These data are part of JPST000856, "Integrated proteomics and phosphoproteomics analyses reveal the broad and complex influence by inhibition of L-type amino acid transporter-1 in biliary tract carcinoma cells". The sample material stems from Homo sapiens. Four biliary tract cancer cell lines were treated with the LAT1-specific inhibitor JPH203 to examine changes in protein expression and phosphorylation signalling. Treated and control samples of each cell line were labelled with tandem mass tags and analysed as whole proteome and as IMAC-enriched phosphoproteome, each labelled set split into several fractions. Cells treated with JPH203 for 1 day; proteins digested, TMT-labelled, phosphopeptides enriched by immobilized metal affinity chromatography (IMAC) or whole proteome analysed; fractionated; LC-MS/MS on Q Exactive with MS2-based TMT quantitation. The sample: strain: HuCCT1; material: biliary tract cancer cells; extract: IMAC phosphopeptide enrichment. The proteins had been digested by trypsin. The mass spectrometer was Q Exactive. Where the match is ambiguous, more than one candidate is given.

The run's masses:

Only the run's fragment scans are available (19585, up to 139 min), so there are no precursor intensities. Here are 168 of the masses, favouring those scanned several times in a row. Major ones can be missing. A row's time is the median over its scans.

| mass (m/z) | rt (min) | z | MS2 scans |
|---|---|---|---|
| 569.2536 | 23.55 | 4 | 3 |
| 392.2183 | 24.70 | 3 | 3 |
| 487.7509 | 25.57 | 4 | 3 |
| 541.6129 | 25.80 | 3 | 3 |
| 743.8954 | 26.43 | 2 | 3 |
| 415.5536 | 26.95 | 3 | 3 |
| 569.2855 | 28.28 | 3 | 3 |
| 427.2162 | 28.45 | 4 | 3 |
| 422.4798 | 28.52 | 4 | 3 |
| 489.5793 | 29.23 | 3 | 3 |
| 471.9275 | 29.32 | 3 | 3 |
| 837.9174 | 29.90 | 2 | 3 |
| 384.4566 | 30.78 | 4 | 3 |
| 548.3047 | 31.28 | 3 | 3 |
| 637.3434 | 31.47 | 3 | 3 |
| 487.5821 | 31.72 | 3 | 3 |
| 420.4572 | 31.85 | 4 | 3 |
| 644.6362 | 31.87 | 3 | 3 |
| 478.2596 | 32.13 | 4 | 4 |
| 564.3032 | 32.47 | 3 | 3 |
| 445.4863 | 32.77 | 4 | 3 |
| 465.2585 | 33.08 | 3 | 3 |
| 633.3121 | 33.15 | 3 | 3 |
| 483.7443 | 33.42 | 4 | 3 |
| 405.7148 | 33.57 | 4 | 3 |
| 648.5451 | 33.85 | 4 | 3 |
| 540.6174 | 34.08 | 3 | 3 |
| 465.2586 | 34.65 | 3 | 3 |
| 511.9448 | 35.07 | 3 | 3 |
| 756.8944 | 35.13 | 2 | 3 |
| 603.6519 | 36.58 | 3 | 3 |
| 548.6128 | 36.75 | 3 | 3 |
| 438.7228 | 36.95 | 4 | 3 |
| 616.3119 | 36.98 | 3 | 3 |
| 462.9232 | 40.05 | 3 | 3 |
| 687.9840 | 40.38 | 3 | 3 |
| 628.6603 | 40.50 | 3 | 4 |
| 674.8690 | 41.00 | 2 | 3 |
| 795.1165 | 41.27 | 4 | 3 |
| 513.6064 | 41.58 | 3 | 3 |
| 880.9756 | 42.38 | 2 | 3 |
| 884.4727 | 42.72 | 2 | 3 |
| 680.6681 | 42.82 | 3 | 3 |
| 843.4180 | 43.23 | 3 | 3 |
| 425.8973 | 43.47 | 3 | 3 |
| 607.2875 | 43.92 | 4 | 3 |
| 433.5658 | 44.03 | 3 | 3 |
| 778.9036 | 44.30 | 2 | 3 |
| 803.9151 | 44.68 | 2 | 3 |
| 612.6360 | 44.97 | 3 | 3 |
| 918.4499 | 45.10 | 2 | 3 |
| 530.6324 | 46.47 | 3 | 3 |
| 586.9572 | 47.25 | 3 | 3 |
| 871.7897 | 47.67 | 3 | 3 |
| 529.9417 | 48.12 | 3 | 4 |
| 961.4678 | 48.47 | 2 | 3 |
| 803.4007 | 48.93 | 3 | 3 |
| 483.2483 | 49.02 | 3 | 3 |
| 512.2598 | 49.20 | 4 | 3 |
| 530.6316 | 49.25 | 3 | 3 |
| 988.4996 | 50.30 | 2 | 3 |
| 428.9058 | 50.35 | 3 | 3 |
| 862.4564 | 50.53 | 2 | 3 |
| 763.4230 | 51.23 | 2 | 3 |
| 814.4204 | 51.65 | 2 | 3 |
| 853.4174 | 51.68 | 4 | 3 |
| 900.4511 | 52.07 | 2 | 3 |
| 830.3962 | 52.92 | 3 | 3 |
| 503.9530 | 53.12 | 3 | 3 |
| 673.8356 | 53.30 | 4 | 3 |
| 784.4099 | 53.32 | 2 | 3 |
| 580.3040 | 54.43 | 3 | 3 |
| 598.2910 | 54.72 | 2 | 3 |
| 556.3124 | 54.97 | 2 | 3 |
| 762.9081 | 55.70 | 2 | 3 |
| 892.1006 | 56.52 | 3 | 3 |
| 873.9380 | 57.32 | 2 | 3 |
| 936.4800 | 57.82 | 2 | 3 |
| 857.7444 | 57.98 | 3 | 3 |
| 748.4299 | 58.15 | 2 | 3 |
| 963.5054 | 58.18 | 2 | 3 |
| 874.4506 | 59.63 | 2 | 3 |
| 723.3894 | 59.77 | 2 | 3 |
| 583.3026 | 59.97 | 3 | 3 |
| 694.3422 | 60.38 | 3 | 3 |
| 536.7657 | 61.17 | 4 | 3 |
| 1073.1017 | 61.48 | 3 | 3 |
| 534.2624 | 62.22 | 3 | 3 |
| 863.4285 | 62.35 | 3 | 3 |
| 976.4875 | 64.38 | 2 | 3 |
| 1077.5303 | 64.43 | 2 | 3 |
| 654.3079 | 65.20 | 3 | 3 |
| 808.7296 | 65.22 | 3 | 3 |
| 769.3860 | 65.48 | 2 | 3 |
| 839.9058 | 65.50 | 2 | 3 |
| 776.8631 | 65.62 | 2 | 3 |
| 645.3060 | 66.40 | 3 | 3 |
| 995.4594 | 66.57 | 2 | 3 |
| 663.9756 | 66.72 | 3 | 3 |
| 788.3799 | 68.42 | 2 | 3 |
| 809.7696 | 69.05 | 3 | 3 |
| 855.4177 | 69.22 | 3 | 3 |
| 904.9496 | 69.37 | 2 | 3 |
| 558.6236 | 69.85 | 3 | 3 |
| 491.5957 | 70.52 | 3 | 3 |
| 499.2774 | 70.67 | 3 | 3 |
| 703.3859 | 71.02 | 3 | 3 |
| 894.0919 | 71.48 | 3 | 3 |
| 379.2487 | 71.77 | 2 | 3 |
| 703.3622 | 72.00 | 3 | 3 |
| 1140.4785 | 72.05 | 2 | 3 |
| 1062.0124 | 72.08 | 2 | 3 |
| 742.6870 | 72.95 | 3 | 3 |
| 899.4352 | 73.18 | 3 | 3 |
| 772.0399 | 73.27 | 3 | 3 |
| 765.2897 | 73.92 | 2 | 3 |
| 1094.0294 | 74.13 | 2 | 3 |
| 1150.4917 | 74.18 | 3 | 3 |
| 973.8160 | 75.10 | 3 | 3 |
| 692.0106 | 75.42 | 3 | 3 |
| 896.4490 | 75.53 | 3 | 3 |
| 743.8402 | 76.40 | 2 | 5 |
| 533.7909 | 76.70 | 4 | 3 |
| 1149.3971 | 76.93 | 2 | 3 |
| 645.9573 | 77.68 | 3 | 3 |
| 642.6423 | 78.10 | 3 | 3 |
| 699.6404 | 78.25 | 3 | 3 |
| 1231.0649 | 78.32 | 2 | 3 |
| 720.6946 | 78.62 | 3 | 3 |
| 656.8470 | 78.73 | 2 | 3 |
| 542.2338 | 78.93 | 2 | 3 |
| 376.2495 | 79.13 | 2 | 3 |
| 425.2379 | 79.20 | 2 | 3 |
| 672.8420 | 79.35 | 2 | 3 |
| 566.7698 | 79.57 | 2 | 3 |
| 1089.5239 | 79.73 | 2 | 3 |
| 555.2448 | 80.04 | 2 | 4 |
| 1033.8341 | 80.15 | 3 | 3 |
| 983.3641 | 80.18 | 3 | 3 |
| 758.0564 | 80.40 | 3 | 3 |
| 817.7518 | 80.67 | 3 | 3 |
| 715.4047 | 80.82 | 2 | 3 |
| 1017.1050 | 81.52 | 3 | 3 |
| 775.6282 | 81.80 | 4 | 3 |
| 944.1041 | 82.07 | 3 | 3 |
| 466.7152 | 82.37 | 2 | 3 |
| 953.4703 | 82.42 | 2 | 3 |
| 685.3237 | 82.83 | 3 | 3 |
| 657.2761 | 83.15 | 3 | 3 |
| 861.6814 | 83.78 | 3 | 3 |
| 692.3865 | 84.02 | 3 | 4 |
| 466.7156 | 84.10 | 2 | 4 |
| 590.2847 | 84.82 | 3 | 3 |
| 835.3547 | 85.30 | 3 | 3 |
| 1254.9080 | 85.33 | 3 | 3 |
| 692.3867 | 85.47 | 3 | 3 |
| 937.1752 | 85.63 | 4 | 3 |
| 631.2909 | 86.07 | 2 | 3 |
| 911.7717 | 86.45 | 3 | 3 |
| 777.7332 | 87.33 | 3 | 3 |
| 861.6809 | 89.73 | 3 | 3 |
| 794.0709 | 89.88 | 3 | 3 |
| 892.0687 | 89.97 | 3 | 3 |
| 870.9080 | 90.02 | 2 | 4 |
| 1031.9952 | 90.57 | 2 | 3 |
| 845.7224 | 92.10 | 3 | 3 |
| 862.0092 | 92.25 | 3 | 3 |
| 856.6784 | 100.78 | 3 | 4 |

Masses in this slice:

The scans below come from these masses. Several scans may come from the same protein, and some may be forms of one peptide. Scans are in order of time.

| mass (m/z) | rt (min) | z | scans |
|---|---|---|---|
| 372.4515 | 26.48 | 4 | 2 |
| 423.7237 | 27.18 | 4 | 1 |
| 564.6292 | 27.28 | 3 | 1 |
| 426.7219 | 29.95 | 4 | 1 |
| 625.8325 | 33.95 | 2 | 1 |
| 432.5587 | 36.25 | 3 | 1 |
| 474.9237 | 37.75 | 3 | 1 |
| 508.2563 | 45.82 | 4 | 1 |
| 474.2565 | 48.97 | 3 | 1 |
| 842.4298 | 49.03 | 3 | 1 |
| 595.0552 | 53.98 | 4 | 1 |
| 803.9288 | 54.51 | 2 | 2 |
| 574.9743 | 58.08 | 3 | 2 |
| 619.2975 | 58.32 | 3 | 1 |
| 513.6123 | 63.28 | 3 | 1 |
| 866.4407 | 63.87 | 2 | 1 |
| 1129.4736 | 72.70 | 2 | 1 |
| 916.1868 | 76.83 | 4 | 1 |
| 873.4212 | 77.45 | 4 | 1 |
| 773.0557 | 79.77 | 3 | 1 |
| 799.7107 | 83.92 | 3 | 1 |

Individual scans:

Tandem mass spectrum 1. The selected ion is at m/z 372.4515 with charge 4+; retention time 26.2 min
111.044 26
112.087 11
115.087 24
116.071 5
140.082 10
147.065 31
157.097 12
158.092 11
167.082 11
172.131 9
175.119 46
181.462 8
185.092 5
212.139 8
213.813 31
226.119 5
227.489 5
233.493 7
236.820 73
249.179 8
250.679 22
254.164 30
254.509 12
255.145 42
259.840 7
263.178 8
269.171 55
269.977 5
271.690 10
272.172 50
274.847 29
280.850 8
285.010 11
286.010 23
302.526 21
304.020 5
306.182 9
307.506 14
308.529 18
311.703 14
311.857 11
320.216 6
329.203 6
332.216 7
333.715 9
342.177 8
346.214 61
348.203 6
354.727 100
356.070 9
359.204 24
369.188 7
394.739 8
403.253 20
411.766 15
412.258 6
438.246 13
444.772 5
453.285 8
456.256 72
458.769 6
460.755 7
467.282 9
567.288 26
First choice: [+229.1629]-RRPS[+79.9663]PQPSPR
Confidence in the match: 99%
Not ruled out: none
From: Serine/arginine repetitive matrix protein 2 (SRRM2, Q9UQ35)
Peak annotations: 112.087 [imm R-NH3], 157.097 [internal PS-CO], 158.092 [y1-NH3], 167.082 [internal PS-H2O], 175.119 [y1], 181.462 [b2+++], 185.092 [internal PS], 213.813 [b3+++], 226.119 [internal PQ], 254.164 [y2-H2O], 255.145 [y2-NH3], 263.178 [b2-NH3++], 271.690 [b2++], 272.172 [y2], 311.703 [b3-NH3++], 320.216 [b3++], 342.177 [y3-NH3], 354.727 [b4-H3PO4++], 359.204 [y3], 403.253 [b5-H3PO4++], 438.246 [y4-H2O], 456.256 [y4], 467.282 [b6-H3PO4++], 567.288 [y5-NH3]

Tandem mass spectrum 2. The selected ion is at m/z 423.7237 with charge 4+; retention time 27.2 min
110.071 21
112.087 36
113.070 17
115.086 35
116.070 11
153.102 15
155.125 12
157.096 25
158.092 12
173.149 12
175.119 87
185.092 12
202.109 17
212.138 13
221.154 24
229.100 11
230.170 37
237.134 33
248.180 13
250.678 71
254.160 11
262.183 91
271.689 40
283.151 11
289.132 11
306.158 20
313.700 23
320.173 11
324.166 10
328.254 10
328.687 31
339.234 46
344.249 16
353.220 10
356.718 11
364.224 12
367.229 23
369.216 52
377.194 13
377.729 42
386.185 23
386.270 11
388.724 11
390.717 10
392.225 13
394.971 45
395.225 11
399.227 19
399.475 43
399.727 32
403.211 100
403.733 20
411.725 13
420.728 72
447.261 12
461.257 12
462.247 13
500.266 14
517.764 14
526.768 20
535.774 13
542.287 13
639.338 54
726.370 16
First choice: [+229.1629]-RRET[+79.9663]PSPRPMR
Confidence in the match: 95%
Not ruled out: none
From: Serine/arginine repetitive matrix protein 2 (SRRM2, Q9UQ35)
Peak annotations: 112.087 [imm R-NH3], 158.092 [y1-NH3], 175.119 [y1], 202.109 [y3++], 230.170 [intact tag], 271.689 [b2++], 289.132 [y2-NH3], 306.158 [y2], 320.173 [y5-NH3++], 328.687 [y5++], 377.729 [b4-H3PO4++], 386.185 [y3-NH3], 386.270 [b1], 399.227 [precursor-H3PO4++++], 403.211 [y3], 411.725 [y7-H2O++], 420.728 [y7++], 462.247 [y8-H3PO4++], 526.768 [y9-H3PO4++], 542.287 [y4-NH3], 639.338 [y5-NH3], 726.370 [y6-NH3]

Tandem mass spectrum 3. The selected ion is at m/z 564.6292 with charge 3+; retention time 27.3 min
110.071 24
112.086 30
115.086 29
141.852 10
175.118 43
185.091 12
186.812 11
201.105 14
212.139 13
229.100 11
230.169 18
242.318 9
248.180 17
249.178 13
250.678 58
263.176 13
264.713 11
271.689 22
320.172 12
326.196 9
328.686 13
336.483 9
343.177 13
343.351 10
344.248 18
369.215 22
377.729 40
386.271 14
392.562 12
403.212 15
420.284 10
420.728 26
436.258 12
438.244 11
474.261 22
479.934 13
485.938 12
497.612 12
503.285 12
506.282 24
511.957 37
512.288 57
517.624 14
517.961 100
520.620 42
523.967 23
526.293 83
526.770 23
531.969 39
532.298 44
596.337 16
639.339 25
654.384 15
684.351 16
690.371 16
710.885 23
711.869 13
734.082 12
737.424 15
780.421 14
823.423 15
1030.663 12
The same neutral mass as scan 2, at another charge and at about the same time. Shared peaks include that scan's b1, b2++, y1, y3, y5++ and y7++.
First choice: [+229.1629]-RRET[+79.9663]PSPRPMR
Confidence in the match: 98%
Not ruled out: none
From: Serine/arginine repetitive matrix protein 2 (SRRM2, Q9UQ35)
Peak annotations: 112.086 [imm R-NH3], 175.118 [y1], 230.169 [intact tag], 263.176 [b2-NH3++], 271.689 [b2++], 320.172 [y5-NH3++], 328.686 [y5++], 377.729 [b4-H3PO4++], 386.271 [b1], 403.212 [y3], 420.728 [y7++], 438.244 [internal PSPR], 526.770 [y9-H3PO4++], 531.969 [precursor-H3PO4+++], 639.339 [y5-NH3], 654.384 [b3-NH3], 823.423 [y7-NH3]

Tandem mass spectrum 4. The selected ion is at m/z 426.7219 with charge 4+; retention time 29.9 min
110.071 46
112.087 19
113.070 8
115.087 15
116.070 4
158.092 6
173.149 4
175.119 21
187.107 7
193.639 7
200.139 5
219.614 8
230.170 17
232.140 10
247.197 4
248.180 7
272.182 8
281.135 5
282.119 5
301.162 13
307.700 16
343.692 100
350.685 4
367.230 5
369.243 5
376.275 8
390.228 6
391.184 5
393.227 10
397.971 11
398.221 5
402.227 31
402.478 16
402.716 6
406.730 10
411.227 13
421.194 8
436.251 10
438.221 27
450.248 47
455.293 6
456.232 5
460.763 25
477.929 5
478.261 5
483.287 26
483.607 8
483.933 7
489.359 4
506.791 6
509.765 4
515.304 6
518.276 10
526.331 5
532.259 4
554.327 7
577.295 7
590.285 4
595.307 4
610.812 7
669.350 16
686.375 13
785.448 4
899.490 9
First choice: [+229.1629]-RGGADVNIRHS[+79.9663]GR
Confidence in the match: 99%
Not ruled out: none
From: U1 small nuclear ribonucleoprotein 70 kDa (SNRNP70, P08621)
Peak annotations: 110.071 [imm H], 112.087 [imm R-NH3], 158.092 [y1-NH3], 175.119 [y1], 193.639 [b1++], 219.614 [y4-H3PO4++], 230.170 [intact tag], 232.140 [y2], 301.162 [y3-H3PO4], 343.692 [b5++], 390.228 [b9+++], 393.227 [b6++], 402.227 [precursor-H3PO4++++], 402.478 [precursor-H3PO4++++ 13C], 411.227 [y7-H3PO4++], 421.194 [y11+++], 438.221 [y4-H3PO4], 450.248 [b7++], 460.763 [y8-H3PO4++], 483.287 [b3-NH3], 506.791 [b8++], 518.276 [y9-H3PO4++], 554.327 [b4-NH3], 610.812 [y12-H3PO4++], 669.350 [b5-NH3], 686.375 [b5], 785.448 [b6], 899.490 [b7]

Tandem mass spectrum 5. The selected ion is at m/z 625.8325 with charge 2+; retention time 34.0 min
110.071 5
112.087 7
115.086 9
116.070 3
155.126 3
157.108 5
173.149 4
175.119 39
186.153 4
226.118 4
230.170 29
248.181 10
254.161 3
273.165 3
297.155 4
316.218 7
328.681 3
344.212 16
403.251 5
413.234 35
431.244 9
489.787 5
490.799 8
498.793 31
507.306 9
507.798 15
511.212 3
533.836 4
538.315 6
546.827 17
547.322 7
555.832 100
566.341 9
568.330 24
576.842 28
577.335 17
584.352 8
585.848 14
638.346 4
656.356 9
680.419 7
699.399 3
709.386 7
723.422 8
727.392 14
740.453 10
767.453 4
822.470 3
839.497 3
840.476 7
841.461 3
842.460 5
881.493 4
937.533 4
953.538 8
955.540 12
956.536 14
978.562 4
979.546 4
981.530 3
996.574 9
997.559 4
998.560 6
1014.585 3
First choice: [+229.1629]-NS[+79.9663]PQALRR
Confidence in the match: 99%
Not ruled out: none
From: Serine/threonine-protein kinase TAO1 (TAOK1, Q7L7X3)
Peak annotations: 112.087 [imm R-NH3], 157.108 [y1-H2O], 175.119 [y1], 230.170 [intact tag], 297.155 [internal PQA], 316.218 [a1], 344.212 [b1], 413.234 [b2-H3PO4], 489.787 [b7-H3PO4++], 511.212 [b2], 566.341 [internal PQALR], 576.842 [precursor-H3PO4++], 638.346 [b4-H3PO4], 709.386 [b5-H3PO4], 723.422 [y6-NH3], 740.453 [y6], 822.470 [b6-H3PO4], 978.562 [b7-H3PO4]

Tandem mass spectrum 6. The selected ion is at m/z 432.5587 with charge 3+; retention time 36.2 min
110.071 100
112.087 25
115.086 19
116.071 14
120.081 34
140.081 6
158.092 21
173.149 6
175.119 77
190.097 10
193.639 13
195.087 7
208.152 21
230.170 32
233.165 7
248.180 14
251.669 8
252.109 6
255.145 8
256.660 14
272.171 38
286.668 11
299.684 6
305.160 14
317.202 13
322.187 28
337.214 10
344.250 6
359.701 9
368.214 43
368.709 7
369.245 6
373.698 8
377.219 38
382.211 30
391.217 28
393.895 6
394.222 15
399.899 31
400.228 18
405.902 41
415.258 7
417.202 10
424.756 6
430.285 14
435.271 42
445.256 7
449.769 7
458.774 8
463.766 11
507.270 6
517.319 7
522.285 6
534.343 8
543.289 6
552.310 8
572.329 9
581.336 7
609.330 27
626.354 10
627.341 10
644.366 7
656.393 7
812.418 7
First choice: [+229.1629]-RGS[+79.9663]GGHIFR
Confidence in the match: 99%
Not ruled out: none
From: Isoform 8 of Erbin (ERBIN, Q96RT1-8)
Peak annotations: 110.071 [imm H], 112.087 [imm R-NH3], 120.081 [imm F], 158.092 [y1-NH3], 175.119 [y1], 193.639 [b1++], 195.087 [internal GH], 230.170 [intact tag], 252.109 [internal GGH], 256.660 [b3-H3PO4++], 286.668 [y4++], 305.160 [y2-NH3], 322.187 [y2], 382.211 [b6-H3PO4++], 399.899 [precursor-H3PO4+++], 435.271 [y3], 572.329 [y4], 626.354 [b5-H3PO4], 812.418 [y8-H3PO4]

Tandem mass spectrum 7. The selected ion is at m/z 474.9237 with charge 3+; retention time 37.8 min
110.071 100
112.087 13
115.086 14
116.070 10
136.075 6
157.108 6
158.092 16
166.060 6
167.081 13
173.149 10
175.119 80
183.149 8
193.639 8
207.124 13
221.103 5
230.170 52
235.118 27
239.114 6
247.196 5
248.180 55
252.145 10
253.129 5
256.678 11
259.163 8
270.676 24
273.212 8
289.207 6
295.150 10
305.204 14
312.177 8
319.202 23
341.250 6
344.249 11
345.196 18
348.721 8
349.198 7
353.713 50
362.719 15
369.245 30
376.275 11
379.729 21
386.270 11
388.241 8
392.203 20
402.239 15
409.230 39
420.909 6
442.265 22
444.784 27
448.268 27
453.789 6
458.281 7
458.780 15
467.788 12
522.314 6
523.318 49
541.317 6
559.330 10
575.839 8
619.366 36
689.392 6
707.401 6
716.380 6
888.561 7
First choice: [+229.1629]-RPGPS[+79.9663]PLPHR
Confidence in the match: 99%
Not ruled out: none
From: U1 small nuclear ribonucleoprotein 70 kDa (SNRNP70, P08621)
Peak annotations: 110.071 [imm H], 112.087 [imm R-NH3], 157.108 [y1-H2O], 158.092 [y1-NH3], 175.119 [y1], 193.639 [b1++], 207.124 [internal PH-CO], 230.170 [intact tag], 235.118 [internal PH], 270.676 [b3++], 295.150 [y2-NH3], 312.177 [y2], 319.202 [b4++], 353.713 [b5-H3PO4++], 386.270 [b1], 392.203 [y3-NH3], 402.239 [b6-H3PO4++], 409.230 [y3], 442.265 [precursor-H3PO4+++], 458.780 [b7-H3PO4++], 522.314 [y4], 523.318 [b3-NH3], 575.839 [b9-H3PO4++], 619.366 [y5]

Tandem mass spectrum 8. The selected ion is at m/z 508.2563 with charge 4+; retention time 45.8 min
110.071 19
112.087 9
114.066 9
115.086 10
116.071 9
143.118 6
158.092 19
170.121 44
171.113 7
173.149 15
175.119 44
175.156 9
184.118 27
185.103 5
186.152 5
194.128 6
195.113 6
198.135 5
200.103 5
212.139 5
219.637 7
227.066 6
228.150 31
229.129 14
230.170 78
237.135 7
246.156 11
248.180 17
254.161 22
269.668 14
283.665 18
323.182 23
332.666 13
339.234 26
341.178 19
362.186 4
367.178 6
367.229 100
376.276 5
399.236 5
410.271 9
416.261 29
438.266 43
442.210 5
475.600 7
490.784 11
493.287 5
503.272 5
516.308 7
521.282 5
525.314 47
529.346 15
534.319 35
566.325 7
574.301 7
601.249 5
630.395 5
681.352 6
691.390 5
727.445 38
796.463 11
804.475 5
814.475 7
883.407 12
First choice: [+229.1629]-HAQDSDPRS[+79.9663]PTLGIAR
Confidence in the match: 98%
Not ruled out: none
From: Cell division cycle-associated protein 3 (CDCA3, Q99618)
Peak annotations: 110.071 [imm H], 112.087 [imm R-NH3], 143.118 [internal LG-CO], 158.092 [y1-NH3], 171.113 [internal LG], 175.119 [y1], 184.118 [b1++], 200.103 [internal AQ], 219.637 [b2++], 229.129 [y2-NH3], 230.170 [intact tag], 246.156 [y2], 254.161 [internal PR], 283.665 [b3++], 332.666 [b4-NH3++], 339.234 [a1], 341.178 [b4++], 367.229 [b1], 399.236 [y4-NH3], 410.271 [a2], 416.261 [y4], 438.266 [b2], 442.210 [b6++], 525.314 [y10-H3PO4++], 529.346 [y5], 566.325 [b3], 574.301 [y10++], 630.395 [y6], 681.352 [b4], 727.445 [y7], 796.463 [y8-H3PO4], 883.407 [b6]

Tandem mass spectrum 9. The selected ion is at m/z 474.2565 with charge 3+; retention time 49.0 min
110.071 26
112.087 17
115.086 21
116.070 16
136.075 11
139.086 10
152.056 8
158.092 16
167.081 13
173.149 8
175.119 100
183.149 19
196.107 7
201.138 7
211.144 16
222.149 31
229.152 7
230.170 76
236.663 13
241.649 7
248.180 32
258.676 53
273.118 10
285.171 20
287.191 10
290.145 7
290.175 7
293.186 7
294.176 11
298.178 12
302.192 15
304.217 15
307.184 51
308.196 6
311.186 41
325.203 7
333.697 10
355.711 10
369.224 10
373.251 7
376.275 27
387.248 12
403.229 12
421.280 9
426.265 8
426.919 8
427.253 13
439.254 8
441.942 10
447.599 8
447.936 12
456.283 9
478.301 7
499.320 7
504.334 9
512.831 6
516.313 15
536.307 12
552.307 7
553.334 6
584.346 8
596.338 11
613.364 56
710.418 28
First choice: [+229.1629]-GRTS[+79.9663]PPLLDR
Confidence in the match: 90%
Not ruled out: [+229.1629]-GRT[+79.9663]SPPLLDR, probability 10%
From: Serine/arginine repetitive matrix protein 2 (SRRM2, Q9UQ35)
Peak annotations under the best match: 112.087 [imm R-NH3], 158.092 [y1-NH3], 175.119 [y1], 222.149 [b2++], 230.170 [intact tag], 273.118 [y2-NH3], 287.191 [b1], 290.145 [y2], 298.178 [y5-H2O++], 307.184 [y5++], 308.196 [internal PPL], 355.711 [y6++], 403.229 [y3], 421.280 [internal PPLL], 426.265 [b2-NH3], 439.254 [internal PLLD], 516.313 [y4], 536.307 [internal PPLLD], 596.338 [y5-NH3], 613.364 [y5], 710.418 [y6]

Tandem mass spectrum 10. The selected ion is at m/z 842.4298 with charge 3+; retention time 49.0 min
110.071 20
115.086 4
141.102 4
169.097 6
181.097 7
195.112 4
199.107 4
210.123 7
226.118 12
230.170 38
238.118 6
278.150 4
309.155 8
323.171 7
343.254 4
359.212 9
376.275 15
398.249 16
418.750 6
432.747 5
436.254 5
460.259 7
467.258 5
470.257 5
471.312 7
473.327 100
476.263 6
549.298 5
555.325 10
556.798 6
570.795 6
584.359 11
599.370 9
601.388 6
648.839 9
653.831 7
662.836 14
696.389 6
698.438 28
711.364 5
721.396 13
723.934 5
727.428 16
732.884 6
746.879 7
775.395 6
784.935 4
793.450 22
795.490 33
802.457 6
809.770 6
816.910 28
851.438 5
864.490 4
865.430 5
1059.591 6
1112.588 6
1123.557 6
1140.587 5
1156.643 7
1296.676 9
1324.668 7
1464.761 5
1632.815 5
First choice: [+229.1629]-ETPRPEGGSPSPAGT[+79.9663]PPQPK[+229.1629]
Confidence in the match: 99%
Not ruled out: none
From: Junctophilin-2 (JPH2, Q9BR39)
Peak annotations: 141.102 [internal PA-CO], 169.097 [internal PA], 181.097 [internal TP-H2O], 195.112 [internal PP], 199.107 [internal TP], 226.118 [internal PQ], 230.170 [intact tag], 323.171 [internal PPQ], 359.212 [b1], 376.275 [y1], 398.249 [y5++], 460.259 [b2], 470.257 [b6++], 473.327 [y2], 570.795 [b9++], 584.359 [y3-NH3], 601.388 [y3], 653.831 [b11-H2O++], 662.836 [b11++], 696.389 [b4-NH3], 698.438 [y4], 711.364 [b12++], 746.879 [b13++], 775.395 [b14++], 795.490 [y5], 809.770 [precursor-H3PO4+++], 816.910 [b15-H3PO4++], 865.430 [b16-H3PO4++], 1112.588 [a9], 1123.557 [b9-NH3], 1140.587 [b9], 1296.676 [a11], 1324.668 [b11], 1632.815 [b15-H3PO4]

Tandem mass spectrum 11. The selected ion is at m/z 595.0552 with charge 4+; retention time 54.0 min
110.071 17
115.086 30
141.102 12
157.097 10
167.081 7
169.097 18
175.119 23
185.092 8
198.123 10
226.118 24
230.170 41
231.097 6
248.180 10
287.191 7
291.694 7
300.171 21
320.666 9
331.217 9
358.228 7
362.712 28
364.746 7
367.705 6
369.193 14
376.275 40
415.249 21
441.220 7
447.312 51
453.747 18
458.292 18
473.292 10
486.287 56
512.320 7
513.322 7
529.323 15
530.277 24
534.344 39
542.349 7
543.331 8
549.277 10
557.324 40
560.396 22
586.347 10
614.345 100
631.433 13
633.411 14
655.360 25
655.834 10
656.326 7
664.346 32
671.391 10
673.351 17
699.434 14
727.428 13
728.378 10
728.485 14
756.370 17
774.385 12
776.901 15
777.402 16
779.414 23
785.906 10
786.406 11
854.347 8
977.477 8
First choice: [+229.1629]-GAGAAGLPQPPRES[+79.9663]PQLHER
Confidence in the match: 99%
Not ruled out: none
From: Junctophilin-2 (JPH2, Q9BR39)
Peak annotations: 110.071 [imm H], 175.119 [y1], 230.170 [intact tag], 287.191 [b1], 358.228 [b2], 415.249 [b3], 441.220 [y3], 458.292 [a4], 486.287 [b4], 557.324 [b5], 586.347 [a6], 614.345 [b6], 664.346 [y5-H2O], 699.434 [a7], 727.428 [b7], 728.378 [y12-H3PO4++], 776.901 [y13-H3PO4++], 777.402 [y13-H3PO4++ 13C], 779.414 [y6], 977.477 [y8-H3PO4]

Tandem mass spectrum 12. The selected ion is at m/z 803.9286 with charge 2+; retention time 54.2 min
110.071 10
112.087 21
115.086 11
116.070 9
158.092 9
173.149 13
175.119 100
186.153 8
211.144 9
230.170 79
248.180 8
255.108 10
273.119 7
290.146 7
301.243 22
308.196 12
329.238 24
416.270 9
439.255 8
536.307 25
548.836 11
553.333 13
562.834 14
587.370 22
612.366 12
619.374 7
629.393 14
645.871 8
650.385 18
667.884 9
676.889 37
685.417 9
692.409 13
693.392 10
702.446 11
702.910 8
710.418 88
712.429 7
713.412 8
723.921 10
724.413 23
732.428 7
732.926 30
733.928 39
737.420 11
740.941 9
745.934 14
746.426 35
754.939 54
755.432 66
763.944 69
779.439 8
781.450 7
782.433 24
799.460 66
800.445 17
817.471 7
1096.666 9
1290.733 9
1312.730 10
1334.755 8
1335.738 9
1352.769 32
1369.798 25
Relative to scan 9, this peptide measures about 186.09 Da heavier. Recurring here: scan 9's y1, y2 and y6.
First choice: [+229.1629]-VSGRTS[+79.9663]PPLLDR
Confidence in the match: 99%
Not ruled out: none
From: Serine/arginine repetitive matrix protein 2 (SRRM2, Q9UQ35)
Peak annotations: 112.087 [imm R-NH3], 158.092 [y1-NH3], 175.119 [y1], 230.170 [intact tag], 273.119 [y2-NH3], 290.146 [y2], 301.243 [a1], 308.196 [internal PPL], 329.238 [b1], 416.270 [b2], 439.255 [internal PLLD], 536.307 [internal PPLLD], 612.366 [b4-NH3], 629.393 [b4], 667.884 [b11-H3PO4++], 692.409 [y6-H2O], 693.392 [y6-NH3], 710.418 [y6], 712.429 [b5-H2O], 713.412 [b5-NH3], 754.939 [precursor-H3PO4++], 779.439 [y7-H3PO4], 799.460 [b6-H3PO4], 1334.755 [b11-H3PO4]

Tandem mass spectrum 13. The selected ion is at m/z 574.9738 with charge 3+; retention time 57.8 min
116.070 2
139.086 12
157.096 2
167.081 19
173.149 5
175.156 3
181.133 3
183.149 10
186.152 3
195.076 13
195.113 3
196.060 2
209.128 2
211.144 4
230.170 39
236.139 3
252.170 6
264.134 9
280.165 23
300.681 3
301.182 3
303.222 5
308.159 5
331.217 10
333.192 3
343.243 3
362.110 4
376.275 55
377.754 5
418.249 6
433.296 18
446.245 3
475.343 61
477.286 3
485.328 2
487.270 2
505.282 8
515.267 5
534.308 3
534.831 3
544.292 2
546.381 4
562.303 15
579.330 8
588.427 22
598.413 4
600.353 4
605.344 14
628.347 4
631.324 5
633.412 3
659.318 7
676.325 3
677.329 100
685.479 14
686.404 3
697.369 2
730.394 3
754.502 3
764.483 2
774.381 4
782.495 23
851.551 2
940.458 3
First choice: [+229.1629]-TSSGDPPS[+79.9663]PLVK[+229.1629]
Confidence in the match: 99%
Not ruled out: none
From: Cell division cycle-associated protein 3 (CDCA3, Q99618)
Peak annotations: 183.149 [internal PL-CO], 195.113 [internal PP], 211.144 [internal PL], 230.170 [intact tag], 303.222 [a1], 331.217 [b1], 343.243 [y4++], 362.110 [internal PPS[+79.9663]], 376.275 [y1], 377.754 [y5-H3PO4++], 418.249 [b2], 475.343 [y2], 477.286 [a3], 487.270 [b3-H2O], 505.282 [b3], 534.308 [a4], 544.292 [b4-H2O], 562.303 [b4], 588.427 [y3], 659.318 [b5-H2O], 677.329 [b5], 685.479 [y4], 754.502 [y5-H3PO4], 774.381 [b6], 851.551 [y6-H3PO4], 940.458 [b8-H3PO4]

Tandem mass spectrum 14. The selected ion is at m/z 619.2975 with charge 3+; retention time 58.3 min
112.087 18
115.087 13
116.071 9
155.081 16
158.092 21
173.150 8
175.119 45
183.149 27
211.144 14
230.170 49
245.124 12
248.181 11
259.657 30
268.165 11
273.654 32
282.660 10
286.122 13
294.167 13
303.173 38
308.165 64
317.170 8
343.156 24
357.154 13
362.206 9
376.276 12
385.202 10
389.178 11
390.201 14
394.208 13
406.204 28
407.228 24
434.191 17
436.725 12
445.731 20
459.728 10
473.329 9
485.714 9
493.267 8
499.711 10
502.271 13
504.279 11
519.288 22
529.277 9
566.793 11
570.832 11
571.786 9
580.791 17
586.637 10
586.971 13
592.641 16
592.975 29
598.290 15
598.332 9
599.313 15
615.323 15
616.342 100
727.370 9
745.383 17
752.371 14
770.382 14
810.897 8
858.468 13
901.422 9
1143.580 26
First choice: [+229.1629]-C[+57.0215]RS[+79.9663]PGMLEPLGSSR
Confidence in the match: 99%
Not ruled out: none
From: Serine/arginine repetitive matrix protein 2 (SRRM2, Q9UQ35)
Peak annotations: 112.087 [imm R-NH3], 155.081 [internal PG], 158.092 [y1-NH3], 175.119 [y1], 183.149 [internal PL-CO], 211.144 [internal PL], 230.170 [intact tag], 245.124 [y2-NH3], 268.165 [internal PLG], 273.654 [b2++], 286.122 [internal PGM], 308.165 [b3-H3PO4++], 357.154 [b3++], 362.206 [a1], 385.202 [b5-H3PO4++], 389.178 [y4-NH3], 390.201 [b1], 406.204 [y4], 434.191 [b5++], 499.711 [b6++], 519.288 [y5], 529.277 [b2-NH3], 571.786 [b8-H3PO4++], 586.637 [precursor-H3PO4+++], 586.971 [precursor-H3PO4+++ 13C], 598.332 [y6-H2O], 599.313 [y6-NH3], 615.323 [b3-H3PO4], 616.342 [y6], 727.370 [y7-H2O], 745.383 [y7], 858.468 [y8], 1143.580 [y11]

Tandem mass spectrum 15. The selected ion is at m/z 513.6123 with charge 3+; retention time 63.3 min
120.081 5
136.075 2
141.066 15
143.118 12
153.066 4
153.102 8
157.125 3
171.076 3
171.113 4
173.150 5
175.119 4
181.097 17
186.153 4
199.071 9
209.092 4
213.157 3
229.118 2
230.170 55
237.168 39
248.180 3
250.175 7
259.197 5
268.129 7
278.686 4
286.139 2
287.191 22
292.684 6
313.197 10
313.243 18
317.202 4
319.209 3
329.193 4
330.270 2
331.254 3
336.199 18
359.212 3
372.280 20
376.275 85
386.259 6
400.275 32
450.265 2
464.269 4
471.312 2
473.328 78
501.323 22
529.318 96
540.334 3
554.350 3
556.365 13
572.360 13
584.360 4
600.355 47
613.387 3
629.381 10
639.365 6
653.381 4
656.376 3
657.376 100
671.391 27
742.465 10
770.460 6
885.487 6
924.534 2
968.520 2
First choice: [+229.1629]-GLEAGLDT[+79.9663]PK[+229.1629]
Confidence in the match: 99%
Not ruled out: none
From: Protein phosphatase 1 regulatory subunit 29 (ELFN2, Q5R3F8)
Peak annotations: 143.118 [internal GL-CO], 171.113 [internal GL], 229.118 [internal LD], 230.170 [intact tag], 237.168 [y2++], 259.197 [a1], 278.686 [y3-H3PO4++], 286.139 [internal GLD], 287.191 [b1], 336.199 [y4-H3PO4++], 372.280 [a2], 376.275 [y1], 400.275 [b2], 473.328 [y2], 501.323 [a3], 529.318 [b3], 556.365 [y3-H3PO4], 572.360 [a4], 600.355 [b4], 629.381 [a5], 639.365 [b5-H2O], 657.376 [b5], 671.391 [y4-H3PO4], 742.465 [a6], 770.460 [b6], 885.487 [b7], 968.520 [b8-H3PO4]

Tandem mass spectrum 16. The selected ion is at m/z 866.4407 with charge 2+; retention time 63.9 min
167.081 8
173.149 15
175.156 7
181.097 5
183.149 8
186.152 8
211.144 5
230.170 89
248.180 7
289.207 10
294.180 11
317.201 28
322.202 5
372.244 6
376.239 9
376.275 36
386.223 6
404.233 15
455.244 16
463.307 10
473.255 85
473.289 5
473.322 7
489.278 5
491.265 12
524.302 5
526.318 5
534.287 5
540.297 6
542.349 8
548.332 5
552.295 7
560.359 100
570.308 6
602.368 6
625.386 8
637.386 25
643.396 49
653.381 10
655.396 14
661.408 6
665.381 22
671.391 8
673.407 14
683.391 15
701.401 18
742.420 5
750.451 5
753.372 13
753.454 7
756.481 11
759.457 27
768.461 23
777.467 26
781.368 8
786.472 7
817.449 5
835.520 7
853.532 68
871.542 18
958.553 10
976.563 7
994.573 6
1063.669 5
First choice: [+229.1629]-SSS[+79.9663]PIPLT[+79.9663]PSK[+229.1629]
Confidence in the match: 98%
Not ruled out: none
From: MSL complex subunit 3 (MSL3, Q8N5Y2)
Peak annotations: 183.149 [internal PI-CO], 211.144 [internal PI], 230.170 [intact tag], 289.207 [a1], 317.201 [b1], 376.239 [a2], 376.275 [y1], 386.223 [b2-H2O], 404.233 [b2], 463.307 [y2], 473.255 [b3-H3PO4], 542.349 [y3-H2O], 560.359 [y3], 570.308 [b4-H3PO4], 643.396 [y4-H3PO4], 683.391 [b5-H3PO4], 753.372 [a5], 756.481 [y5-H3PO4], 781.368 [b5], 817.449 [precursor-H3PO4++], 853.532 [y6-H3PO4], 1063.669 [y8-H3PO4]

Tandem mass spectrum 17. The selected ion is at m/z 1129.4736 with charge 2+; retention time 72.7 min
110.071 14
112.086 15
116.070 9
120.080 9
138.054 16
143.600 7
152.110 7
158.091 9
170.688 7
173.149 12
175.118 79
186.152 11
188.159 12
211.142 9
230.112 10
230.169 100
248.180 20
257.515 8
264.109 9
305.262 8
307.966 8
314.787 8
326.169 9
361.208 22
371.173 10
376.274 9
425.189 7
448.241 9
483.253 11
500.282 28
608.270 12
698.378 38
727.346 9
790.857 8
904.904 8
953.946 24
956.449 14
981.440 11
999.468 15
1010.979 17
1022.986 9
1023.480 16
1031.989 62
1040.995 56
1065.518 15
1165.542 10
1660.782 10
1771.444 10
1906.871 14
First choice: [+229.1629]-MSC[+57.0215]FSRPS[+79.9663]MS[+79.9663]PTPLDR
Confidence in the match: 65%
Not ruled out: [+229.1629]-MSC[+57.0215]FS[+79.9663]RPSMS[+79.9663]PTPLDR, probability 20%
From: Serine/arginine repetitive matrix protein 2 (SRRM2, Q9UQ35)
Peak annotations under the best match: 112.086 [imm R-NH3], 120.080 [imm F], 158.091 [y1-NH3], 175.118 [y1], 230.169 [intact tag], 326.169 [internal PLD], 361.208 [b1], 448.241 [b2], 483.253 [y4-NH3], 500.282 [y4], 608.270 [b3], 698.378 [y6], 981.440 [b6-NH3]

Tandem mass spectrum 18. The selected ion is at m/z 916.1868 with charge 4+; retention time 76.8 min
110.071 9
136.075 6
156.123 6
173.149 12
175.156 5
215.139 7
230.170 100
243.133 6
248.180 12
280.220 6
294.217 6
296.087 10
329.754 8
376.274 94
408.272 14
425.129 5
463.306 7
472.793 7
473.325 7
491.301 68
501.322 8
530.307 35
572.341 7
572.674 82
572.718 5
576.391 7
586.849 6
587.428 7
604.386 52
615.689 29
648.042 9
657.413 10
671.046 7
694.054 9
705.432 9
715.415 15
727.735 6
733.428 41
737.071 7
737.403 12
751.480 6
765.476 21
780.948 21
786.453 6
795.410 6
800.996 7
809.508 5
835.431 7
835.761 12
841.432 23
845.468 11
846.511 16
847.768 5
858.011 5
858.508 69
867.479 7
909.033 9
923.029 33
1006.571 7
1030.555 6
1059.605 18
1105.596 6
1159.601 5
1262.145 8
First choice: [+229.1629]-K[+229.1629]VEEDLK[+229.1629]ADEPS[+79.9663]S[+79.9663]EES[+79.9663]DLEIDK[+229.1629]
Confidence in the match: 95%
Not ruled out: none
From: Hsc70-interacting protein (ST13, P50502) (or a close relative)
Peak annotations: 215.139 [internal LE-CO], 230.170 [intact tag], 243.133 [internal LE], 294.217 [b1++], 376.274 [y1], 408.272 [b3++], 472.793 [b4++], 491.301 [y2], 530.307 [b5++], 572.674 [b9+++], 586.849 [b6++], 587.428 [b1], 604.386 [y3], 615.689 [b10+++], 648.042 [b11+++], 657.413 [internal DLK[+229.1629]A], 715.415 [y4-H2O], 733.428 [y4], 765.476 [b7++], 800.996 [b8++], 846.511 [y5], 858.508 [b9++], 923.029 [b10++], 1030.555 [y7-H3PO4], 1059.605 [b5], 1159.601 [y8-H3PO4]

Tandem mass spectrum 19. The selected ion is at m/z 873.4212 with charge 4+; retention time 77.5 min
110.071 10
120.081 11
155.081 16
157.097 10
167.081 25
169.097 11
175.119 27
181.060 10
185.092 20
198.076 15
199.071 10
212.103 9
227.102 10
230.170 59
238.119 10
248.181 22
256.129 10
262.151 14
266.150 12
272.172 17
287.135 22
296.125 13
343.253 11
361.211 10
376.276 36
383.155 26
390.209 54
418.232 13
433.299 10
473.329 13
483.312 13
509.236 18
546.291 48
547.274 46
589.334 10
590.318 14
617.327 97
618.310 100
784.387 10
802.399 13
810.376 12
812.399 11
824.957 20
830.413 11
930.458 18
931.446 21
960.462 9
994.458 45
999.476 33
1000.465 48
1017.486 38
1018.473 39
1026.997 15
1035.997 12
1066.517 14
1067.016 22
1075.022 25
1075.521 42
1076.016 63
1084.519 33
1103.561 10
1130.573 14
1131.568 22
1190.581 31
First choice: [+229.1629]-MGQAPSQSLLPPAQDQPRS[+79.9663]PVPSAFSDQSR as its M+2 isotope
Confidence in the match: 40%
Not ruled out: [+229.1629]-MGQAPS[+79.9663]QSLLPPAQDQ[+0.9840]PRSPVPSAFSDQSR as its M+1 isotope, probability 30%; [+229.1629]-MGQ[+0.9840]APS[+79.9663]QSLLPPAQDQPRSPVPSAFSDQSR as its M+1 isotope, probability 10%; [+229.1629]-MGQAPS[+79.9663]QSLLPPAQ[+0.9840]DQPRSPVPSAFSDQSR as its M+1 isotope, probability 5%
From: Serine/arginine repetitive matrix protein 2 (SRRM2, Q9UQ35)
Peak annotations under the best match: 120.081 [imm F], 175.119 [y1], 230.170 [intact tag], 238.119 [internal APS-H2O], 256.129 [internal APS], 262.151 [y2], 266.150 [internal PPA], 361.211 [b1], 390.209 [y3], 418.232 [b2], 509.236 [internal PPAQD], 546.291 [b3], 589.334 [a4], 617.327 [b4], 784.387 [b6-NH3], 810.376 [y7], 994.458 [y9], 999.476 [b8-NH3], 1075.022 [y20-H3PO4++], 1075.521 [y10-H2O], 1131.568 [y21-H3PO4++], 1190.581 [y11]

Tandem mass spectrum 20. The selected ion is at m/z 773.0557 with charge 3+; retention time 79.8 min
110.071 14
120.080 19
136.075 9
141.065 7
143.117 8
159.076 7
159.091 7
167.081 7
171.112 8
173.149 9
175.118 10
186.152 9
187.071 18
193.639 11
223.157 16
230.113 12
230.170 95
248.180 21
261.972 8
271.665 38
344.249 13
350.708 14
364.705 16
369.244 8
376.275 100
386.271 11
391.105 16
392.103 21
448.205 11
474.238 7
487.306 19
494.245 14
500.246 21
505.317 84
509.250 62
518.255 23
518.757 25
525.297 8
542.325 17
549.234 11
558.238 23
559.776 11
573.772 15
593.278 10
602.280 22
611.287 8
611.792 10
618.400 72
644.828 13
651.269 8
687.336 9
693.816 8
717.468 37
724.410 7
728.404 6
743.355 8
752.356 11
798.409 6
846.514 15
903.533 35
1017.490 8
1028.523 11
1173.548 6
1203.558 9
First choice: [+229.1629]-RSS[+79.9663]WSSDEGIGEVLEK[+229.1629]
Confidence in the match: 75%
Not ruled out: [+229.1629]-RS[+79.9663]SWSSDEGIGEVLEK[+229.1629], probability 20%
From: Transmembrane protein 94 (TMEM94, Q12767)
Peak annotations under the best match: 143.117 [internal GI-CO], 159.076 [internal EG-CO], 159.091 [imm W], 171.112 [internal GI], 187.071 [internal EG], 193.639 [b1++], 230.170 [intact tag], 271.665 [b3-H3PO4++], 364.705 [b4-H3PO4++], 376.275 [y1], 386.271 [b1], 448.205 [b5-H2O++], 487.306 [y2-H2O], 505.317 [y2], 509.250 [b7-H3PO4++], 542.325 [b3-H3PO4], 549.234 [b7-H2O++], 558.238 [b7++], 573.772 [b8-H3PO4++], 602.280 [b9-H3PO4++], 618.400 [y3], 651.269 [b9++], 687.336 [b11-H3PO4++], 717.468 [y4], 728.404 [b4-H3PO4], 846.514 [y5], 903.533 [y6], 1017.490 [b7-H3PO4], 1203.558 [b9-H3PO4]

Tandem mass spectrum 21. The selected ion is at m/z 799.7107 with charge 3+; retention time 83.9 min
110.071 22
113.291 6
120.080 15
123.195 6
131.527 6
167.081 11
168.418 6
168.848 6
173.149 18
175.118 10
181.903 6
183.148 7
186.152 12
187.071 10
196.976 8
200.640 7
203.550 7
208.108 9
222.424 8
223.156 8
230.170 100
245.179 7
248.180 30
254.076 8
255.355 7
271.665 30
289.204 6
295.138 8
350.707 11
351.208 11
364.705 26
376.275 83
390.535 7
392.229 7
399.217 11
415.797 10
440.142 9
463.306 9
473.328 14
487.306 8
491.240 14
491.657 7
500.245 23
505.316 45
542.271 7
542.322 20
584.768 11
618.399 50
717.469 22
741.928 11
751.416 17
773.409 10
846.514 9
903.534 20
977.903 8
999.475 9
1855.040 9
First choice: [+229.1629]-RSS[+79.9663]WSS[+79.9663]DEGIGEVLEK[+229.1629]
Confidence in the match: 40%
Not ruled out: [+229.1629]-RSS[+79.9663]WS[+79.9663]SDEGIGEVLEK[+229.1629], probability 30%; [+229.1629]-RS[+79.9663]SWSS[+79.9663]DEGIGEVLEK[+229.1629], probability 15%; [+229.1629]-RS[+79.9663]SWS[+79.9663]SDEGIGEVLEK[+229.1629], probability 10%
From: Transmembrane protein 94 (TMEM94, Q12767)
Peak annotations under the best match: 230.170 [intact tag], 271.665 [b3-H3PO4++], 364.705 [b4-H3PO4++], 376.275 [y1], 487.306 [y2-H2O], 505.316 [y2], 542.322 [b3-H3PO4], 618.399 [y3], 717.469 [y4], 846.514 [y5], 903.534 [y6]

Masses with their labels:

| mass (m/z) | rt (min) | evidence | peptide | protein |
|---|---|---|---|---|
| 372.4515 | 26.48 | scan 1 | [+229.1629]-RRPS[+79.9663]PQPSPR | SRRM2 |
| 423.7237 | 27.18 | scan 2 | [+229.1629]-RRET[+79.9663]PSPRPMR | SRRM2 |
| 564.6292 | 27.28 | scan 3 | [+229.1629]-RRET[+79.9663]PSPRPMR | SRRM2 |
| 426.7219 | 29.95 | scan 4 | [+229.1629]-RGGADVNIRHS[+79.9663]GR | SNRNP70 |
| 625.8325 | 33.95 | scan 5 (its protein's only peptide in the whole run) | [+229.1629]-NS[+79.9663]PQALRR | TAOK1 (rests on one peptide) |
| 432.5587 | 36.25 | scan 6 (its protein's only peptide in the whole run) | [+229.1629]-RGS[+79.9663]GGHIFR | ERBIN (rests on one peptide) |
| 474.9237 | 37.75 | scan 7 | [+229.1629]-RPGPS[+79.9663]PLPHR | SNRNP70 |
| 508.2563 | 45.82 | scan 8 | [+229.1629]-HAQDSDPRS[+79.9663]PTLGIAR | CDCA3 |
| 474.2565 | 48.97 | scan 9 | [+229.1629]-GRTS[+79.9663]PPLLDR (site uncertain) | SRRM2 |
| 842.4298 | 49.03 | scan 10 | [+229.1629]-ETPRPEGGSPSPAGT[+79.9663]PPQPK[+229.1629] | JPH2 |
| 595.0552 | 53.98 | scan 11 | [+229.1629]-GAGAAGLPQPPRES[+79.9663]PQLHER | JPH2 |
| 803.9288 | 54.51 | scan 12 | [+229.1629]-VSGRTS[+79.9663]PPLLDR | SRRM2 |
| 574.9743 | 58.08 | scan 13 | [+229.1629]-TSSGDPPS[+79.9663]PLVK[+229.1629] | CDCA3 |
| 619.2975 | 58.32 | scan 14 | [+229.1629]-C[+57.0215]RS[+79.9663]PGMLEPLGSSR | SRRM2 |
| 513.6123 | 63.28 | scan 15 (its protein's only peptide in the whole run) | [+229.1629]-GLEAGLDT[+79.9663]PK[+229.1629] | ELFN2 (rests on one peptide) |
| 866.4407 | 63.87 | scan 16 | [+229.1629]-SSS[+79.9663]PIPLT[+79.9663]PSK[+229.1629] | MSL3 |
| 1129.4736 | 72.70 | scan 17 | [+229.1629]-MSC[+57.0215]FSRPS[+79.9663]MS[+79.9663]PTPLDR (site uncertain) | SRRM2 |
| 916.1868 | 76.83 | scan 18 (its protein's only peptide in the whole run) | [+229.1629]-K[+229.1629]VEEDLK[+229.1629]ADEPS[+79.9663]S[+79.9663]EES[+79.9663]DLEIDK[+229.1629] | ST13 (or a close relative) (rests on one peptide) |
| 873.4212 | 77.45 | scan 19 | [+229.1629]-MGQAPSQSLLPPAQDQPRS[+79.9663]PVPSAFSDQSR as its M+2 isotope (modification uncertain) | SRRM2 |
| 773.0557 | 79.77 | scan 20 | [+229.1629]-RSS[+79.9663]WSSDEGIGEVLEK[+229.1629] (site uncertain) | TMEM94 |
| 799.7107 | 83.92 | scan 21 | [+229.1629]-RSS[+79.9663]WSS[+79.9663]DEGIGEVLEK[+229.1629] (site uncertain) | TMEM94 |

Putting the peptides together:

- Scans 1, 2, 3, 9, 12, 14, 17 and 19: 7 peptides of Serine/arginine repetitive matrix protein 2 (SRRM2, Q9UQ35). These scans cover residues 2114-2143, 2393-2404, 2431-2460, 2699-2708 and 2735-2745 of its 2752 residues.
- Scans 4 and 7: 2 peptides of U1 small nuclear ribonucleoprotein 70 kDa (SNRNP70, P08621). These scans cover residues 201-213 and 222-231 of its 437 residues.
- Scans 8 and 13: 2 peptides of Cell division cycle-associated protein 3 (CDCA3, Q99618). These scans cover residues 60-75 and 80-91 of its 268 residues.
- Scans 10 and 11: 2 peptides of Junctophilin-2 (JPH2, Q9BR39). These scans cover residues 456-495 of its 696 residues.